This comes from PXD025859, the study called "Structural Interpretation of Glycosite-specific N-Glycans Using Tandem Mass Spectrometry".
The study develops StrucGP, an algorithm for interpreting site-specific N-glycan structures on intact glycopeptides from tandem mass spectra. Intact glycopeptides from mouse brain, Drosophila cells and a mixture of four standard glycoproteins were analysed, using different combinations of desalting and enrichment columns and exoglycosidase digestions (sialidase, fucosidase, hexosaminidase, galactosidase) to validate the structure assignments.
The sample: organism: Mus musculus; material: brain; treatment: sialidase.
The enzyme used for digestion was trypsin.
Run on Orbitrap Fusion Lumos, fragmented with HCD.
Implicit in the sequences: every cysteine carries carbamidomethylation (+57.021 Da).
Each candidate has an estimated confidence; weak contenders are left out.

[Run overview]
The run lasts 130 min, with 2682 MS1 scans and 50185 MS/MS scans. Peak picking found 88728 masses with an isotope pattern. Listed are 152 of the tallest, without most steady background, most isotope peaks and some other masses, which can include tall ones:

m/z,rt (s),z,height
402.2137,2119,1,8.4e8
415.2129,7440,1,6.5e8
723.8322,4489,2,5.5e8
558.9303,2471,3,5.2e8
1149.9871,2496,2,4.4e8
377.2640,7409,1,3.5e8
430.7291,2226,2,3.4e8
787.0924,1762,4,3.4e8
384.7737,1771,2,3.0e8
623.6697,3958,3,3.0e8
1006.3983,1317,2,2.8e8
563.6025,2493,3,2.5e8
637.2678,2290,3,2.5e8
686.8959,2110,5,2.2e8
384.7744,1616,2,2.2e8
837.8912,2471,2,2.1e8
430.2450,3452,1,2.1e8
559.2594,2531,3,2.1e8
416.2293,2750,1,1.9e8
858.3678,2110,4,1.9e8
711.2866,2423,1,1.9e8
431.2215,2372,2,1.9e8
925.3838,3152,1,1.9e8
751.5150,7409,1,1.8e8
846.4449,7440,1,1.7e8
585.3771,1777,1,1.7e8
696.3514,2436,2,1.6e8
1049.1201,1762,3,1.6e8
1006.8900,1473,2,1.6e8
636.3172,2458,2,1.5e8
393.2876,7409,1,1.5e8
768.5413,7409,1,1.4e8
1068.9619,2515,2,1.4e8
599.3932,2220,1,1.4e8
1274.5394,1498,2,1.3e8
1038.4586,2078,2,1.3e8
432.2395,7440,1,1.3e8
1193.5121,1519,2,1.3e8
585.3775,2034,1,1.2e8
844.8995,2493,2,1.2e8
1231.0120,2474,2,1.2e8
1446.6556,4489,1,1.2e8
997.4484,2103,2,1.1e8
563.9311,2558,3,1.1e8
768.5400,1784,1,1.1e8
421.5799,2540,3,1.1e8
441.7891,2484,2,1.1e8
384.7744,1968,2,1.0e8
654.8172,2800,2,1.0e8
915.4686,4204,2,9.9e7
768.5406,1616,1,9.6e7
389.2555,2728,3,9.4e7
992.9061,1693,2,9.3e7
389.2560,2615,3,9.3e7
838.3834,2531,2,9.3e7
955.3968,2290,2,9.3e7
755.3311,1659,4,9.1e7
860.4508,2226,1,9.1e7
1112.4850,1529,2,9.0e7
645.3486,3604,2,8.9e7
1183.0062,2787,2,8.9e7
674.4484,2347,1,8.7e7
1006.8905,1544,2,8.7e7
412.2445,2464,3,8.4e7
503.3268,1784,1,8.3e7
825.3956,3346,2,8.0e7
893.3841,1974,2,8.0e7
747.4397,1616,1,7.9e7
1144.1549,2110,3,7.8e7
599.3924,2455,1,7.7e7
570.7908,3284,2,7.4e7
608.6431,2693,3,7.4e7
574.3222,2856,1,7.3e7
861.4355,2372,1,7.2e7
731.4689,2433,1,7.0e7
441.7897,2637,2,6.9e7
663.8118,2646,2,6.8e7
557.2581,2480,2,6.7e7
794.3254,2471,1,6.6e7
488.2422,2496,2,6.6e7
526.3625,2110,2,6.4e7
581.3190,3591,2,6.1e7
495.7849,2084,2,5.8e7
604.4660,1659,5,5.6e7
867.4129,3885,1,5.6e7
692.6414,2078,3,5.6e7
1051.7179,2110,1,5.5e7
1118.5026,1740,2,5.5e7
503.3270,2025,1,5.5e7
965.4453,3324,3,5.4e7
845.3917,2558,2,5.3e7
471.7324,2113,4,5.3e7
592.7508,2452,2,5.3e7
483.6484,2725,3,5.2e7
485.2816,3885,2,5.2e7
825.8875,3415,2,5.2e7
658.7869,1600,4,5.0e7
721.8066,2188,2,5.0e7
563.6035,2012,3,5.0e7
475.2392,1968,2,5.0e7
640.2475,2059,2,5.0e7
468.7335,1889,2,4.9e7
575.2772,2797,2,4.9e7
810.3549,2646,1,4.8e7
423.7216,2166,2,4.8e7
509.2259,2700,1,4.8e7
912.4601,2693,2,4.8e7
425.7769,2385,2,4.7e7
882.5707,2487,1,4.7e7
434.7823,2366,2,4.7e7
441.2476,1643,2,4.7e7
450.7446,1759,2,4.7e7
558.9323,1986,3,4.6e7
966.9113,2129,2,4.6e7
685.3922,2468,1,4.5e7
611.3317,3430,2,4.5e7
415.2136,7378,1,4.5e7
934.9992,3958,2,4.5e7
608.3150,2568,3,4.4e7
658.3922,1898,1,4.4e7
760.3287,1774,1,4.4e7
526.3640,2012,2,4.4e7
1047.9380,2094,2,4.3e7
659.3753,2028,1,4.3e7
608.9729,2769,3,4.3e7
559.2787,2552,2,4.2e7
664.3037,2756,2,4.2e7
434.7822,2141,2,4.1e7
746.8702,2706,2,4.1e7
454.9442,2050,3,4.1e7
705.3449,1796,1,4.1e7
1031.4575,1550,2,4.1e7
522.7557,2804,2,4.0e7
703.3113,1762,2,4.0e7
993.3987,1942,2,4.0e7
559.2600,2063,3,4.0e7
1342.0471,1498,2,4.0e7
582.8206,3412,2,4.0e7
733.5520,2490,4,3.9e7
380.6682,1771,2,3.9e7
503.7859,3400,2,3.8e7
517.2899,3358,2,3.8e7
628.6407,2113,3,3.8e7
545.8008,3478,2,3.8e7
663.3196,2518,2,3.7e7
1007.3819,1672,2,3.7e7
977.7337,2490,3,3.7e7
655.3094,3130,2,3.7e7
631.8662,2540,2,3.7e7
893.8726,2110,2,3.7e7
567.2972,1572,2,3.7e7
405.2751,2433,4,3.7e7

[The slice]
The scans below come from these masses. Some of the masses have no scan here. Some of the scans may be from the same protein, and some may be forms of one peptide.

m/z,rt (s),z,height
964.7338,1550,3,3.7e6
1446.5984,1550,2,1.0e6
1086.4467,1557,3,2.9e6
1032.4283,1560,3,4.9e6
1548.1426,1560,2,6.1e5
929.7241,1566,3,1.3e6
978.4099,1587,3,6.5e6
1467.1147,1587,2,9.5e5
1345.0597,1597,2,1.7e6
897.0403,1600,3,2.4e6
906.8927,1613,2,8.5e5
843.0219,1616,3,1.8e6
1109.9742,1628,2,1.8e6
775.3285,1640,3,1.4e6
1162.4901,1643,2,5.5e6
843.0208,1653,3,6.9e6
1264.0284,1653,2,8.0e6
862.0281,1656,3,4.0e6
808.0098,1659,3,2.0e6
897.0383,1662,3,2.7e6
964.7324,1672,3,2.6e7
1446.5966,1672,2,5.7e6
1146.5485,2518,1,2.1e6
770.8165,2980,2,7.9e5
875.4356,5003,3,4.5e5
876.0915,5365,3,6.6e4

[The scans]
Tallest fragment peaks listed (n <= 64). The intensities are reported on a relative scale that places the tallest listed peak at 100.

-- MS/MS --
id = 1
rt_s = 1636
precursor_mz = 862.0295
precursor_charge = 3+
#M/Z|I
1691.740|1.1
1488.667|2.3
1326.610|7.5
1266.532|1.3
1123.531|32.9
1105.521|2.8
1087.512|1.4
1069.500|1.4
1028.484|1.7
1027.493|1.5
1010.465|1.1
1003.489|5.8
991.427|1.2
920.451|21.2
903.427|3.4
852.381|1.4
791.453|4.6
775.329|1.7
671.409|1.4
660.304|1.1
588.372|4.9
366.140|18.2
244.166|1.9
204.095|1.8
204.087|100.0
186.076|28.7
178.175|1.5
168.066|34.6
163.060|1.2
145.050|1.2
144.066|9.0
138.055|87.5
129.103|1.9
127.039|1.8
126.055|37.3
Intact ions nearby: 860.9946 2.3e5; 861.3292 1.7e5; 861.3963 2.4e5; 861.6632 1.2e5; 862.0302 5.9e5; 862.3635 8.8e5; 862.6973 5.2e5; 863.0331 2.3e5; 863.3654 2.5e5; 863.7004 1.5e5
Sequences that fit: unknown

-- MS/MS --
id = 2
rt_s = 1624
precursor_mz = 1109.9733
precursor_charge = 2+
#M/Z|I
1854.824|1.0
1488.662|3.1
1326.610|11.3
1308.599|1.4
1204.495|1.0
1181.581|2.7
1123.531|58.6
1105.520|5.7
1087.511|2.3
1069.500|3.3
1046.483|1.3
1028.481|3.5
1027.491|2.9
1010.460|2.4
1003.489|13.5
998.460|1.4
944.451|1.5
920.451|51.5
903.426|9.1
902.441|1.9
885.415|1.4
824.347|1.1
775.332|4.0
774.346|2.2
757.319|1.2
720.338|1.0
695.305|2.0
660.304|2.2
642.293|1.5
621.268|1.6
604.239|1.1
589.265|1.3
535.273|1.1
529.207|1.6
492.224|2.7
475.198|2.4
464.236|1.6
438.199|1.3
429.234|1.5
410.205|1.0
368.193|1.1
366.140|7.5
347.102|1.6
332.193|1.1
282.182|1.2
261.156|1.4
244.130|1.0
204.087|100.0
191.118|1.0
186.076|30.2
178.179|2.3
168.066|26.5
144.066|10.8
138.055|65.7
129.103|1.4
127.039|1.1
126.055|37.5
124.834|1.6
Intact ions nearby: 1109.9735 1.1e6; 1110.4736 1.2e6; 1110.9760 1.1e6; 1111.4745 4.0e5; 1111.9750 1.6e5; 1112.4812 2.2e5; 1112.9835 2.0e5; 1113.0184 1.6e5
Sequences that fit:
#1 LSVECAN(+1298.48)K | 0.90
Marked peaks: 129.10 y1-H2O | 138.06 HexNAc fragment oxonium | 144.07 HexNAc fragment oxonium | 168.07 HexNAc-2H2O oxonium | 186.08 HexNAc-H2O oxonium | 204.09 HexNAc oxonium | 244.13 y2-NH3 | 261.16 y2 | 282.18 b3-H2O | 332.19 y3 | 366.14 HexHexNAc oxonium | 429.23 b4 | 475.20 y4-NH3 | 492.22 y4 | 589.27 b5 | 604.24 y5-NH3 | 621.27 y5 | 642.29 b6-H2O | 660.30 b6 | 720.34 y6 | 757.32 b7-NH3 | 774.35 b7 | 920.45 Y0 | 1123.53 Y1 | 1326.61 Y2 | 1488.66 Y3

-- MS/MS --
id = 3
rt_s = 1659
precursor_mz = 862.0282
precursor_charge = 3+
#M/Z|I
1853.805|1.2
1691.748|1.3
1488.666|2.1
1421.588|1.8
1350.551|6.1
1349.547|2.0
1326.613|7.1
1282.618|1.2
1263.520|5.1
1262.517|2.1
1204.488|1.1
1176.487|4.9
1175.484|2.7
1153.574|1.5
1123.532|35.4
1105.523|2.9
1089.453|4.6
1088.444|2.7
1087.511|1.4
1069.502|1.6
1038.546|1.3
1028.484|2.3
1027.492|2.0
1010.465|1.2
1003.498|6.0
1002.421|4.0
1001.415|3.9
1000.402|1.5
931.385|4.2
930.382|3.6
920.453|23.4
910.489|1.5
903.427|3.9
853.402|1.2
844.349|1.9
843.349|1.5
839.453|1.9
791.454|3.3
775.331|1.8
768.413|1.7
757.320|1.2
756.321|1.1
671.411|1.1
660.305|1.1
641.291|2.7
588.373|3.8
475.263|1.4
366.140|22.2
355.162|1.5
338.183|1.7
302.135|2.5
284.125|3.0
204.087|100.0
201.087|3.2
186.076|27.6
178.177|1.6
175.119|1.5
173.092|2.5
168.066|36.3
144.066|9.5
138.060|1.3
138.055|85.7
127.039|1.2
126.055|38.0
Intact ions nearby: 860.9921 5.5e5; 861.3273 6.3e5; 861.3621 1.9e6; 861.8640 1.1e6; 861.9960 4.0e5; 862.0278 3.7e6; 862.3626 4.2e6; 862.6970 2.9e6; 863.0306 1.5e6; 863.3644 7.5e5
Sequences that fit: unassigned

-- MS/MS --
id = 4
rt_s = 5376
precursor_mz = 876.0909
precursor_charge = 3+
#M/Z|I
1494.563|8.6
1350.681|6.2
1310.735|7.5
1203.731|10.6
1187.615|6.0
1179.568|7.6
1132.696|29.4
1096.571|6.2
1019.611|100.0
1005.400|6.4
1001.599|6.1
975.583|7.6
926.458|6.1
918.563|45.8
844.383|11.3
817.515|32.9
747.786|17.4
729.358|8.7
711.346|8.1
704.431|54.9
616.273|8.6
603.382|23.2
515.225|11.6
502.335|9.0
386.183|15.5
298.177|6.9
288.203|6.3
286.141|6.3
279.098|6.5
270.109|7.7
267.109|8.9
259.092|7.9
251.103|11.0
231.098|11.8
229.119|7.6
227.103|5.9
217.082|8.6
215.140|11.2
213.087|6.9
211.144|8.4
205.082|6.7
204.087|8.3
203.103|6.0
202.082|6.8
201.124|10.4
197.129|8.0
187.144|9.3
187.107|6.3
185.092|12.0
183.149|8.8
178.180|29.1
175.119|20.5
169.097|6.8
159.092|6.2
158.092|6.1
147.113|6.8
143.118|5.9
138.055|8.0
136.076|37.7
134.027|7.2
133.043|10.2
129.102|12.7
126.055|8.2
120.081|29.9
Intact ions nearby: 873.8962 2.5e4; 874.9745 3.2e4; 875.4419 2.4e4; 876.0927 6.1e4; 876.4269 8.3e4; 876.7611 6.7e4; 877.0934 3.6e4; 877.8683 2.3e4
Sequences that fit:
#1 TFHETLN(+0.98)CCGSN(+0.98)ALTTLTTTILR | 0.99
Marked peaks: 120.08 immonium F | 133.04 immonium C(cam) | 158.09 y1-NH3 | 175.12 y1 | 185.09 internal TT-H2O | 187.14 internal TL-CO | 197.13 internal TL-H2O | 201.12 internal LN(+0.98)-CO | 203.10 internal TT | 213.09 internal ET-H2O | 215.14 internal TL | 229.12 internal LN(+0.98) | 231.10 internal ET | 267.11 internal HE | 288.20 y2 | 386.18 b3 | 502.34 y4 | 515.23 b4 | 603.38 y5 | 616.27 b5 | 704.43 y6 | 711.35 b6-H2O | 729.36 b6 | 747.79 b13(2+) | 817.52 y7 | 844.38 b7 | 918.56 y8 | 1001.60 y9-H2O | 1019.61 y9 | 1132.70 y10 | 1203.73 y11 | 1494.56 b13

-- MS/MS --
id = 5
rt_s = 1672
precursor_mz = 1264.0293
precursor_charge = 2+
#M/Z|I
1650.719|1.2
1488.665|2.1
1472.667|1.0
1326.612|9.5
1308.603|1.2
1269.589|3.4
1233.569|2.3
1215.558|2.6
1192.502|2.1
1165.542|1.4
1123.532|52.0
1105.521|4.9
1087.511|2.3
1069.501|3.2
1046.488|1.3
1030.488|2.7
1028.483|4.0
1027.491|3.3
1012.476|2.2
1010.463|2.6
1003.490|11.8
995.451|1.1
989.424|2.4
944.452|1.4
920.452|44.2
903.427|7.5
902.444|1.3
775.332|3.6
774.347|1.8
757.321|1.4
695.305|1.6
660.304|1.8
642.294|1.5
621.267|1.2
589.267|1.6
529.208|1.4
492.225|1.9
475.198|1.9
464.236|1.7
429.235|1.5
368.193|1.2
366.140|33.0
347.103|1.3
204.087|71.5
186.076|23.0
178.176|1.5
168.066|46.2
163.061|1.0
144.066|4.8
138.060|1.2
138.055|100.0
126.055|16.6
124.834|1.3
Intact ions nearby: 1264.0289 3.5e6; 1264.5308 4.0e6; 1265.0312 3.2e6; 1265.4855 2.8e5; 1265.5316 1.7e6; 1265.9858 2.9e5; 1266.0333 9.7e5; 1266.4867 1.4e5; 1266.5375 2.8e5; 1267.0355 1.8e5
Sequences that fit:
#1 LSVECAN(+1606.59)K | 0.90
Marked peaks: 138.06 HexNAc fragment oxonium | 144.07 HexNAc fragment oxonium | 168.07 HexNAc-2H2O oxonium | 186.08 HexNAc-H2O oxonium | 204.09 HexNAc oxonium | 366.14 HexHexNAc oxonium | 429.24 b4 | 475.20 y4-NH3 | 492.23 y4 | 589.27 b5 | 621.27 y5 | 642.29 b6-H2O | 660.30 b6 | 757.32 b7-NH3 | 774.35 b7 | 920.45 Y0 | 1123.53 Y1 | 1269.59 Y1+Fuc | 1326.61 Y2 | 1472.67 Y2+Fuc | 1488.67 Y3 | 1650.72 Y4

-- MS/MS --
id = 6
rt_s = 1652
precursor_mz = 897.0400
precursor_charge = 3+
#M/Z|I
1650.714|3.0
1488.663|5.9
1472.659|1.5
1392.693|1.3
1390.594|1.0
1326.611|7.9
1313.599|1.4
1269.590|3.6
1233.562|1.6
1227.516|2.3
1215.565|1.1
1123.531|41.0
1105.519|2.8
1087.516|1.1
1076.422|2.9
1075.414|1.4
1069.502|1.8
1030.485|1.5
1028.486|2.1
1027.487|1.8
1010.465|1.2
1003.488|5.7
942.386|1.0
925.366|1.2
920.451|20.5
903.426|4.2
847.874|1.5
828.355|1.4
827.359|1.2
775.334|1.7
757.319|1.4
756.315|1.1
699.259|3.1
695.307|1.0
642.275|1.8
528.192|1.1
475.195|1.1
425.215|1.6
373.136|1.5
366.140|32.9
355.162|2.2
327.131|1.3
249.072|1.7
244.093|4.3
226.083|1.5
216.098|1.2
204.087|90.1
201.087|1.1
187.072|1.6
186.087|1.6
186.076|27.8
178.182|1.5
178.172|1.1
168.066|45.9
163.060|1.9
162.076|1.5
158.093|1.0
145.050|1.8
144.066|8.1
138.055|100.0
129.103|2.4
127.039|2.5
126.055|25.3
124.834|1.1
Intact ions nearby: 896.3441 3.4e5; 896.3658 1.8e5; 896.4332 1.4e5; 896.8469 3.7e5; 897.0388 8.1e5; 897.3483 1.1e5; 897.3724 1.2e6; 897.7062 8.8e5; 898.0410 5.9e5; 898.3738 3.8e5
Sequences that fit: none found

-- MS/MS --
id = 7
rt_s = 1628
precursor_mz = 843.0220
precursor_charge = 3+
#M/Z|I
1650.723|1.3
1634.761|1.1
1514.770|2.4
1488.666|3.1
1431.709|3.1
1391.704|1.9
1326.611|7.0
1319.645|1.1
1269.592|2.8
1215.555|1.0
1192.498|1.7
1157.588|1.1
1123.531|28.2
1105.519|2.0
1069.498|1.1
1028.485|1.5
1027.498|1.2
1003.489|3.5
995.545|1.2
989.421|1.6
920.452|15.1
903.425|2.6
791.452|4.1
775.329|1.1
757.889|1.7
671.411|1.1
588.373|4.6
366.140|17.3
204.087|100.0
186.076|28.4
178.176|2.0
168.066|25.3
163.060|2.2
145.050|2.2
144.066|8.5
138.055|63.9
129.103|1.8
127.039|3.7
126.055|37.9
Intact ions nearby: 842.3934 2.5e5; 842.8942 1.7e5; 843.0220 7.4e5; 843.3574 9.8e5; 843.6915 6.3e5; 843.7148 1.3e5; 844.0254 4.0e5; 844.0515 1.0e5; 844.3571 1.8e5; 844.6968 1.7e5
Sequences that fit: unknown

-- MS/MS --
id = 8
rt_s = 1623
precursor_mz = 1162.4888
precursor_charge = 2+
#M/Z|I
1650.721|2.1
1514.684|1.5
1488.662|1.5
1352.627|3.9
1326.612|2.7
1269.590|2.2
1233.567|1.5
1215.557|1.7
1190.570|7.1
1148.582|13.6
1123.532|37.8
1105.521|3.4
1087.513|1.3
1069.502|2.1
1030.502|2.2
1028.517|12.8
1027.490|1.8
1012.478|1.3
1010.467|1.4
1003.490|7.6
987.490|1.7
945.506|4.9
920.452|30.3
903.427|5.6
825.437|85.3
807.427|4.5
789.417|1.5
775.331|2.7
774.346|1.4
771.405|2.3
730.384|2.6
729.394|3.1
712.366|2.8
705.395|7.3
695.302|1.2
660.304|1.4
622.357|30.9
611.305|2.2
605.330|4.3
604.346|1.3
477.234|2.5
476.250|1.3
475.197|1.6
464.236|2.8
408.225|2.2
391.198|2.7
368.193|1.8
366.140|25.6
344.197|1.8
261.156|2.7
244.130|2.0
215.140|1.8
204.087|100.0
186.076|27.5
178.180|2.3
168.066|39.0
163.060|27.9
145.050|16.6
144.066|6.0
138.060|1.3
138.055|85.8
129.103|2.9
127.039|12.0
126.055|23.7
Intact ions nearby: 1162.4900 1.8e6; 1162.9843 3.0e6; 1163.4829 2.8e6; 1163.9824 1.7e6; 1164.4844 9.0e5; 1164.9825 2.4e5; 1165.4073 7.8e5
Sequences that fit:
#1 LSVECAN(+1403.51)K | 0.90
Marked peaks: 129.10 y1-H2O | 138.06 HexNAc fragment oxonium | 144.07 HexNAc fragment oxonium | 168.07 HexNAc-2H2O oxonium | 186.08 HexNAc-H2O oxonium | 204.09 HexNAc oxonium | 244.13 y2-NH3 | 261.16 y2 | 366.14 HexHexNAc oxonium | 475.20 y4-NH3 | 660.30 b6 | 774.35 b7 | 920.45 Y0 | 1123.53 Y1 | 1269.59 Y1+Fuc | 1326.61 Y2 | 1488.66 Y3 | 1650.72 Y4

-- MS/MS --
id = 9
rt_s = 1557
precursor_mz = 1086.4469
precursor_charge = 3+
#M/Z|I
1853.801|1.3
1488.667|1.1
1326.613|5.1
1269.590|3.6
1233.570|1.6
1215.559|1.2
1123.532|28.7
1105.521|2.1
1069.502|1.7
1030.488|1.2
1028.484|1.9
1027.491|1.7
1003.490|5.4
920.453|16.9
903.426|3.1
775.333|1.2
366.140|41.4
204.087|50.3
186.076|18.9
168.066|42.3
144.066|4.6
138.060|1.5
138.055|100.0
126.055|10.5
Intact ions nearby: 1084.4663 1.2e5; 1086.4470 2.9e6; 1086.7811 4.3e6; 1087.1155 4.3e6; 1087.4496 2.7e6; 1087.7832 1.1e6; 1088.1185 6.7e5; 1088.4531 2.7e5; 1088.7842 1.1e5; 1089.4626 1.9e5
Sequences that fit: not identified

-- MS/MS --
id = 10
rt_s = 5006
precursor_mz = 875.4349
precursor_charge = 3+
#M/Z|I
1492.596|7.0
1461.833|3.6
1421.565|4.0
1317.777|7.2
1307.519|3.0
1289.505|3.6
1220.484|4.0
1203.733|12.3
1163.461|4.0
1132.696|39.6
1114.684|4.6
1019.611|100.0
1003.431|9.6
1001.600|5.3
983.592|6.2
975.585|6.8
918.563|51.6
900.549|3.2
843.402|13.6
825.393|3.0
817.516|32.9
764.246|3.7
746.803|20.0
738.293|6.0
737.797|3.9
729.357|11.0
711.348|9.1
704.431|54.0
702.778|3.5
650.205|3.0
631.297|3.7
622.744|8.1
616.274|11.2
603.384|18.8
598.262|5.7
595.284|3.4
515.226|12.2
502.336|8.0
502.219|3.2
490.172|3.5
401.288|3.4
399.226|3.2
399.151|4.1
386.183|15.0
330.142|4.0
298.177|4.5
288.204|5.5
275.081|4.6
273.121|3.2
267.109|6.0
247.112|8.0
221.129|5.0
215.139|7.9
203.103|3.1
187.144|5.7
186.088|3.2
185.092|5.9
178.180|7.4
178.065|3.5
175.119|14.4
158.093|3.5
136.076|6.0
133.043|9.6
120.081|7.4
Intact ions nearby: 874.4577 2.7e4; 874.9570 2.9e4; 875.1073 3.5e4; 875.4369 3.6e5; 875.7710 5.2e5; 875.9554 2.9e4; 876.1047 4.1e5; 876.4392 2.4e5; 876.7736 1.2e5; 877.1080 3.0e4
Compared with scan 4, the neutral mass is about 1.97 Da lighter. Recurring here: that scan's y4, y5, y6, y7, y8, y9, y10 and y11. Moved by the same mass, divided by the ion's charge: that scan's b13 to 1492.60, b13(2+) to 746.80.
Sequences that fit:
#1 TFHETLNCCGSNALTTLTTTILR | 0.99
Marked peaks: 120.08 immonium F | 133.04 immonium C(cam) | 158.09 y1-NH3 | 175.12 y1 | 185.09 internal TT-H2O | 186.09 internal NA | 187.14 internal TL-CO | 203.10 internal TT | 215.14 internal TL | 221.13 a2 | 267.11 internal HE | 273.12 internal SNA | 275.08 internal NC | 288.20 y2 | 330.14 internal GSNA | 386.18 b3 | 401.29 y3 | 502.22 b8(2+) | 502.34 y4 | 515.23 b4 | 598.26 b5-H2O | 603.38 y5 | 616.27 b5 | 704.43 y6 | 711.35 b6-H2O | 729.36 b6 | 737.80 b13-H2O(2+) | 738.29 b13-NH3(2+) | 746.80 b13(2+) | 817.52 y7 | 825.39 b7-H2O | 843.40 b7 | 900.55 y8-H2O | 918.56 y8 | 1001.60 y9-H2O | 1003.43 b8 | 1019.61 y9 | 1114.68 y10-H2O | 1132.70 y10 | 1163.46 b9 | 1203.73 y11 | 1220.48 b10 | 1289.51 b11-H2O | 1307.52 b11 | 1317.78 y12 | 1421.57 b12 | 1461.83 y14 | 1492.60 b13

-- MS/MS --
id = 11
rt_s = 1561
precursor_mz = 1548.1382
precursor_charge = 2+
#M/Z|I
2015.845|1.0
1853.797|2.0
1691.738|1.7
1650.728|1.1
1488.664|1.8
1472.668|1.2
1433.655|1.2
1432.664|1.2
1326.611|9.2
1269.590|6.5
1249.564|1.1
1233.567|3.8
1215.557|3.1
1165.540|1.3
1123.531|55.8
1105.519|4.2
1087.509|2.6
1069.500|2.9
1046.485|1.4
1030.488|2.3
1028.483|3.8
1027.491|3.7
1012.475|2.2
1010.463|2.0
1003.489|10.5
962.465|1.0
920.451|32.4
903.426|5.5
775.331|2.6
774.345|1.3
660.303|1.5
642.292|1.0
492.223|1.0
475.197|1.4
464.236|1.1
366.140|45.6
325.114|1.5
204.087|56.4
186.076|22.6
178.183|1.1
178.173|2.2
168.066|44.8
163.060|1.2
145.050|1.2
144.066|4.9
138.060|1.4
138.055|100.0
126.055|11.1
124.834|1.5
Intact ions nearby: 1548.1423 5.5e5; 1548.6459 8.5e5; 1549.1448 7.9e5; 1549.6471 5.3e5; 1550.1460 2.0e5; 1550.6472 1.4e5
Sequences that fit:
#1 LSVECAN(+2174.80)K | 0.90
Marked peaks: 138.06 HexNAc fragment oxonium | 144.07 HexNAc fragment oxonium | 168.07 HexNAc-2H2O oxonium | 186.08 HexNAc-H2O oxonium | 204.09 HexNAc oxonium | 366.14 HexHexNAc oxonium | 475.20 y4-NH3 | 492.22 y4 | 642.29 b6-H2O | 660.30 b6 | 774.35 b7 | 920.45 Y0 | 1123.53 Y1 | 1269.59 Y1+Fuc | 1326.61 Y2 | 1472.67 Y2+Fuc | 1488.66 Y3 | 1650.73 Y4

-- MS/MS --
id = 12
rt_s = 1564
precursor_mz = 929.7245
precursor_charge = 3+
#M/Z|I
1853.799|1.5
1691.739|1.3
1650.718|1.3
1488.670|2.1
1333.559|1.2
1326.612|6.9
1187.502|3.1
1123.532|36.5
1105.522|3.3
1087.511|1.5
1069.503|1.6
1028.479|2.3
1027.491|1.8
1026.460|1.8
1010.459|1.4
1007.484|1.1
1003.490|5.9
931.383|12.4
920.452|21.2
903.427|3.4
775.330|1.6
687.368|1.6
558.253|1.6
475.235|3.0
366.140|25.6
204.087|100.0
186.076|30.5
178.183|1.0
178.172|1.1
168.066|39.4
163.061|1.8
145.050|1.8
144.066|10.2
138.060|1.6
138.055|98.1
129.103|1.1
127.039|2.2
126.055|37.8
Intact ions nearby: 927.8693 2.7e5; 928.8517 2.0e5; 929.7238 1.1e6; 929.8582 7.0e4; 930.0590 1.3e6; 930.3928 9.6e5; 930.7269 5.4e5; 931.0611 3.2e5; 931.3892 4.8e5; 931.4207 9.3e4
Sequences that fit: unidentified

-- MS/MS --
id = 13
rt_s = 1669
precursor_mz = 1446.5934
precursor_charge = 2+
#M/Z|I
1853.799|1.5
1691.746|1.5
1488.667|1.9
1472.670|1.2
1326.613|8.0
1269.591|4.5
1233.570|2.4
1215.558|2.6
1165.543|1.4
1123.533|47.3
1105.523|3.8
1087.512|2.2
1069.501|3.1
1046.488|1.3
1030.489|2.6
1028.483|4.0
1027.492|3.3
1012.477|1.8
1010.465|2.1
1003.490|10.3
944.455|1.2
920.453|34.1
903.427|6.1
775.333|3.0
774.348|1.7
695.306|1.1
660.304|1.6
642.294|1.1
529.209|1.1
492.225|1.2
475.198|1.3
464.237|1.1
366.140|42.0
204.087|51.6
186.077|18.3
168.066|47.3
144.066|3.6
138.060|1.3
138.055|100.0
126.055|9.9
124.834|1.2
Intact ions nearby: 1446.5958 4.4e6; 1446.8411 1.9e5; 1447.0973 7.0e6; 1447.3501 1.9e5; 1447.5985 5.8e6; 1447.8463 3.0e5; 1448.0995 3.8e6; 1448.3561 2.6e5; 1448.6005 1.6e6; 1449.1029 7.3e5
Sequences that fit:
#1 LSVECAN(+1971.72)K | 0.90
Marked peaks: 138.06 HexNAc fragment oxonium | 144.07 HexNAc fragment oxonium | 168.07 HexNAc-2H2O oxonium | 186.08 HexNAc-H2O oxonium | 204.09 HexNAc oxonium | 366.14 HexHexNAc oxonium | 475.20 y4-NH3 | 492.23 y4 | 642.29 b6-H2O | 660.30 b6 | 774.35 b7 | 920.45 Y0 | 1123.53 Y1 | 1269.59 Y1+Fuc | 1326.61 Y2 | 1472.67 Y2+Fuc | 1488.67 Y3

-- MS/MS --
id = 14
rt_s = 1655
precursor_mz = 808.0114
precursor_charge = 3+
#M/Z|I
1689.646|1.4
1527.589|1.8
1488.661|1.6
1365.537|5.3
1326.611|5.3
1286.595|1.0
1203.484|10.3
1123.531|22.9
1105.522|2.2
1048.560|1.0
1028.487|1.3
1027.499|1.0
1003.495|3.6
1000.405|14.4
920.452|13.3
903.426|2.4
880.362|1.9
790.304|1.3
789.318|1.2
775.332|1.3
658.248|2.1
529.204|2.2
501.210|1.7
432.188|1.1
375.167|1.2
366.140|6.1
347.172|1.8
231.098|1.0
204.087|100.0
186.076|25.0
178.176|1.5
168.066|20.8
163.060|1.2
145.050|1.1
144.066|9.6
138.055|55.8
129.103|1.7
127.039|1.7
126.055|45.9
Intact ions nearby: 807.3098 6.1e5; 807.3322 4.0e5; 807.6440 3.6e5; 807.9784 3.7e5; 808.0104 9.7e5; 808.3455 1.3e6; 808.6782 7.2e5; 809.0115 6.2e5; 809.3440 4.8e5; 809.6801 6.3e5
Sequences that fit: unassigned

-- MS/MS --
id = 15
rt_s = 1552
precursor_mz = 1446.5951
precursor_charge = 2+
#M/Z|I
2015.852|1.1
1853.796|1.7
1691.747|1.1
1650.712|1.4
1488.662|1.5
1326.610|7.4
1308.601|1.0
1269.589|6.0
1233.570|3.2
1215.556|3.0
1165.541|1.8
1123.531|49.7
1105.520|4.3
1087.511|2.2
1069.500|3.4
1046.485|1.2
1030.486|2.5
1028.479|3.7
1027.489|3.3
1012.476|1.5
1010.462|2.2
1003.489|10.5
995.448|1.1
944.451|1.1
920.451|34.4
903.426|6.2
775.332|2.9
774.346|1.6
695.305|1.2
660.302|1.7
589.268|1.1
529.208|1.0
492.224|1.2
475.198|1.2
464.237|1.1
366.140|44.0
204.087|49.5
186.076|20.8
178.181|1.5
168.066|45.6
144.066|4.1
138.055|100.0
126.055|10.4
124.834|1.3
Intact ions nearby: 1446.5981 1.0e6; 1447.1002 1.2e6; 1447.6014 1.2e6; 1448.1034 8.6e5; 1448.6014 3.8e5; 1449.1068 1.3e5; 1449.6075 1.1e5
Sequences that fit:
#1 LSVECAN(+1971.72)K | 0.90
Marked peaks: 138.06 HexNAc fragment oxonium | 144.07 HexNAc fragment oxonium | 168.07 HexNAc-2H2O oxonium | 186.08 HexNAc-H2O oxonium | 204.09 HexNAc oxonium | 366.14 HexHexNAc oxonium | 475.20 y4-NH3 | 492.22 y4 | 589.27 b5 | 660.30 b6 | 774.35 b7 | 920.45 Y0 | 1123.53 Y1 | 1269.59 Y1+Fuc | 1326.61 Y2 | 1488.66 Y3 | 1650.71 Y4

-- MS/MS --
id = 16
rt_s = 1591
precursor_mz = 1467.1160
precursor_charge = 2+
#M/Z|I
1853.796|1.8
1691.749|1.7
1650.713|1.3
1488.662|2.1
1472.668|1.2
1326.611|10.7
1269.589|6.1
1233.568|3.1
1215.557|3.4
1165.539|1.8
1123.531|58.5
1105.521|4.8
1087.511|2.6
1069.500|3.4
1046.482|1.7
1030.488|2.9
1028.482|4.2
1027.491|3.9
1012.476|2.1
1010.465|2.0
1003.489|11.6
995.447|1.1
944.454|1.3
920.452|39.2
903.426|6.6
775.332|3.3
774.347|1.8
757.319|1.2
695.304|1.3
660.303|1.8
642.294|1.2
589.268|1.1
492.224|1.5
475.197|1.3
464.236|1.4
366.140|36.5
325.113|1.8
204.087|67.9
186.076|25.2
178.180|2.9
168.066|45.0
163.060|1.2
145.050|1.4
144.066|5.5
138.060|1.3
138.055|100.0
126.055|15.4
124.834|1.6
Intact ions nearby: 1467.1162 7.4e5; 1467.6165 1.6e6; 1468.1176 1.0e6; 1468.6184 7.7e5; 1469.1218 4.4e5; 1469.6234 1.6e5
Sequences that fit:
#1 LSVECANK carrying about 2013 Da of N-glycan of unsettled composition | 0.90
Marked peaks: 138.06 HexNAc fragment oxonium | 144.07 HexNAc fragment oxonium | 168.07 HexNAc-2H2O oxonium | 186.08 HexNAc-H2O oxonium | 204.09 HexNAc oxonium | 366.14 HexHexNAc oxonium | 475.20 y4-NH3 | 492.22 y4 | 589.27 b5 | 642.29 b6-H2O | 660.30 b6 | 757.32 b7-NH3 | 774.35 b7 | 920.45 Y0 | 1123.53 Y1 | 1269.59 Y1+Fuc | 1326.61 Y2 | 1472.67 Y2+Fuc | 1488.66 Y3 | 1650.71 Y4

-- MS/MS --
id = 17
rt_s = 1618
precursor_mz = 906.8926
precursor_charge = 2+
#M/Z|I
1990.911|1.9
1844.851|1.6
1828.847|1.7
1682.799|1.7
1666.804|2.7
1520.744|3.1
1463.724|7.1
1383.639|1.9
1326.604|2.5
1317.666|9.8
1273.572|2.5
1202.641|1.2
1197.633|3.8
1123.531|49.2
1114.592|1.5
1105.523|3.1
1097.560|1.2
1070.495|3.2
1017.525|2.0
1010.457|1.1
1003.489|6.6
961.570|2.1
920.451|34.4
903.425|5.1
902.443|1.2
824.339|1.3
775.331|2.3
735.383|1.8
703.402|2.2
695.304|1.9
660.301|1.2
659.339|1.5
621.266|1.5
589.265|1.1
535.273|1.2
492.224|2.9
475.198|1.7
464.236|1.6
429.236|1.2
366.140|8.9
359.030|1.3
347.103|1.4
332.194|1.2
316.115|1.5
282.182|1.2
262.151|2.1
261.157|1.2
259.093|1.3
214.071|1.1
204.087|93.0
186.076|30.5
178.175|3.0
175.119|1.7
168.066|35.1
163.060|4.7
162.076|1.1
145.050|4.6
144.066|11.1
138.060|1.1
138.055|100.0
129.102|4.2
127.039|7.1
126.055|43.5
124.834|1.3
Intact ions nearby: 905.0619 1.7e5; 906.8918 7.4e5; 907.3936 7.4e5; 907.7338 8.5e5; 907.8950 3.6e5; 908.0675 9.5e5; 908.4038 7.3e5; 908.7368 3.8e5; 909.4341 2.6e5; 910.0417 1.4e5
Sequences that fit:
#1 LSVECAN(+892.32)K | 0.90
Marked peaks: 129.10 y1-H2O | 138.06 HexNAc fragment oxonium | 144.07 HexNAc fragment oxonium | 168.07 HexNAc-2H2O oxonium | 186.08 HexNAc-H2O oxonium | 204.09 HexNAc oxonium | 261.16 y2 | 282.18 b3-H2O | 332.19 y3 | 366.14 HexHexNAc oxonium | 429.24 b4 | 475.20 y4-NH3 | 492.22 y4 | 589.27 b5 | 621.27 y5 | 660.30 b6 | 920.45 Y0 | 1123.53 Y1 | 1326.60 Y2

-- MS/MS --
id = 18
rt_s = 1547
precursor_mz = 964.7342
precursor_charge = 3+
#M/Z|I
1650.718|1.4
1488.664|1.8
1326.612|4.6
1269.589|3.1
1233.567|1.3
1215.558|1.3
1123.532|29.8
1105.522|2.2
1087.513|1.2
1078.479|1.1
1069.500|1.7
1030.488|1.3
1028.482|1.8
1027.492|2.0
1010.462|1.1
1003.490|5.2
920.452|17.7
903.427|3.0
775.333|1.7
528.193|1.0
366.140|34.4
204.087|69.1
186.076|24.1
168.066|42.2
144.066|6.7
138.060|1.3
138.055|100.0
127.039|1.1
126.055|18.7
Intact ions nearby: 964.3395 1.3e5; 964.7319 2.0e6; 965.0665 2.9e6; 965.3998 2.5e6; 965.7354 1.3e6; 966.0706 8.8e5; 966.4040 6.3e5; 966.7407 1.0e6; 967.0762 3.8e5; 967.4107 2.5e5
Sequences that fit: unidentified

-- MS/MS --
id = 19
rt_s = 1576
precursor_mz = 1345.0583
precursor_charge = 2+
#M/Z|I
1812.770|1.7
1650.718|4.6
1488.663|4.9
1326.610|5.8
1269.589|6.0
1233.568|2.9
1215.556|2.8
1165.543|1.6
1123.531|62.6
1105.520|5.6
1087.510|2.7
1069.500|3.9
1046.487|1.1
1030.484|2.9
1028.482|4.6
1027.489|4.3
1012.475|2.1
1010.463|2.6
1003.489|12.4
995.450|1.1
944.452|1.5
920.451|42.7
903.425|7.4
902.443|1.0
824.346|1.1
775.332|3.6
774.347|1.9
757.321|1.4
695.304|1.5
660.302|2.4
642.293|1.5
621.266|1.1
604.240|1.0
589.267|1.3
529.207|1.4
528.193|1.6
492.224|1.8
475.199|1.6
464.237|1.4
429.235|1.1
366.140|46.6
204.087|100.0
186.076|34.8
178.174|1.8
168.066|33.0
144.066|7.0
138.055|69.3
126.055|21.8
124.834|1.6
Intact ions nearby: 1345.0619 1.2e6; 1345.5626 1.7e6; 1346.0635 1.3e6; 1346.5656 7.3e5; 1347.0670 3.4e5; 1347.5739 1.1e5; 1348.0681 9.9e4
Sequences that fit:
#1 LSVECANK, glycosylated (about 1769 Da of glycan, composition uncertain) | 0.90
Marked peaks: 138.06 HexNAc fragment oxonium | 144.07 HexNAc fragment oxonium | 168.07 HexNAc-2H2O oxonium | 186.08 HexNAc-H2O oxonium | 204.09 HexNAc oxonium | 366.14 HexHexNAc oxonium | 429.24 b4 | 475.20 y4-NH3 | 492.22 y4 | 528.19 Hex2HexNAc oxonium | 589.27 b5 | 604.24 y5-NH3 | 621.27 y5 | 642.29 b6-H2O | 660.30 b6 | 757.32 b7-NH3 | 774.35 b7 | 920.45 Y0 | 1123.53 Y1 | 1269.59 Y1+Fuc | 1326.61 Y2 | 1488.66 Y3 | 1650.72 Y4 | 1812.77 Y5

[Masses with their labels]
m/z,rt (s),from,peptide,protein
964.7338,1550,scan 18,unknown,-
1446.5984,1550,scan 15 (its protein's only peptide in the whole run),LSVECAN(+1971.72)K,Syp (rests on one peptide)
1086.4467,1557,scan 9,unknown,-
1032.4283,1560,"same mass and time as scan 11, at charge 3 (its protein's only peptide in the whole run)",LSVECAN(+2174.80)K,Syp (rests on one peptide)
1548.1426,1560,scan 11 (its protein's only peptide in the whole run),LSVECAN(+2174.80)K,Syp (rests on one peptide)
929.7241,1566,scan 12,unknown,-
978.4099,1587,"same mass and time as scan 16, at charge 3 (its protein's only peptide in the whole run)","LSVECANK, glycosylated (about 2013 Da of glycan, composition uncertain)",Syp (rests on one peptide)
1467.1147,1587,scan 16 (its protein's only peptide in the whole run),"LSVECANK with an N-glycan of about 2013 Da, composition not settled",Syp (rests on one peptide)
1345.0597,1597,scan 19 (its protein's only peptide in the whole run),"LSVECANK with an N-glycan of about 1769 Da, composition not settled",Syp (rests on one peptide)
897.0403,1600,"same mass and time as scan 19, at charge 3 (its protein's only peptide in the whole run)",LSVECANK plus an N-glycan near 1769 Da; its composition is open,Syp (rests on one peptide)
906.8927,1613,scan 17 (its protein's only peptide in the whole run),LSVECAN(+892.32)K,Syp (rests on one peptide)
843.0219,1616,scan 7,unknown,-
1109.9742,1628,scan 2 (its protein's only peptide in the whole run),LSVECAN(+1298.48)K,Syp (rests on one peptide)
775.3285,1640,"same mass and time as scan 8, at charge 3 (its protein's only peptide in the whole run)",LSVECAN(+1403.51)K,Syp (rests on one peptide)
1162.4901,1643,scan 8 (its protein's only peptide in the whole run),LSVECAN(+1403.51)K,Syp (rests on one peptide)
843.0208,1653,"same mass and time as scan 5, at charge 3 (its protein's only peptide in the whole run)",LSVECAN(+1606.59)K,Syp (rests on one peptide)
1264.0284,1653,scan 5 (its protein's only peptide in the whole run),LSVECAN(+1606.59)K,Syp (rests on one peptide)
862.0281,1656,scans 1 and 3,unknown,-
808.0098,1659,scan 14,unknown,-
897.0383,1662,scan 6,unknown,-
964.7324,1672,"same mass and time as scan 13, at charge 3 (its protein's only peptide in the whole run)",LSVECAN(+1971.72)K,Syp (rests on one peptide)
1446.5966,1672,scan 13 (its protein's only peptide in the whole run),LSVECAN(+1971.72)K,Syp (rests on one peptide)
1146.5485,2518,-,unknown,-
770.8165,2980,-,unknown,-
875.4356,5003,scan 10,TFHETLNCCGSNALTTLTTTILR,Cd81
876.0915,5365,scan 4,TFHETLN(+0.98)CCGSN(+0.98)ALTTLTTTILR,Cd81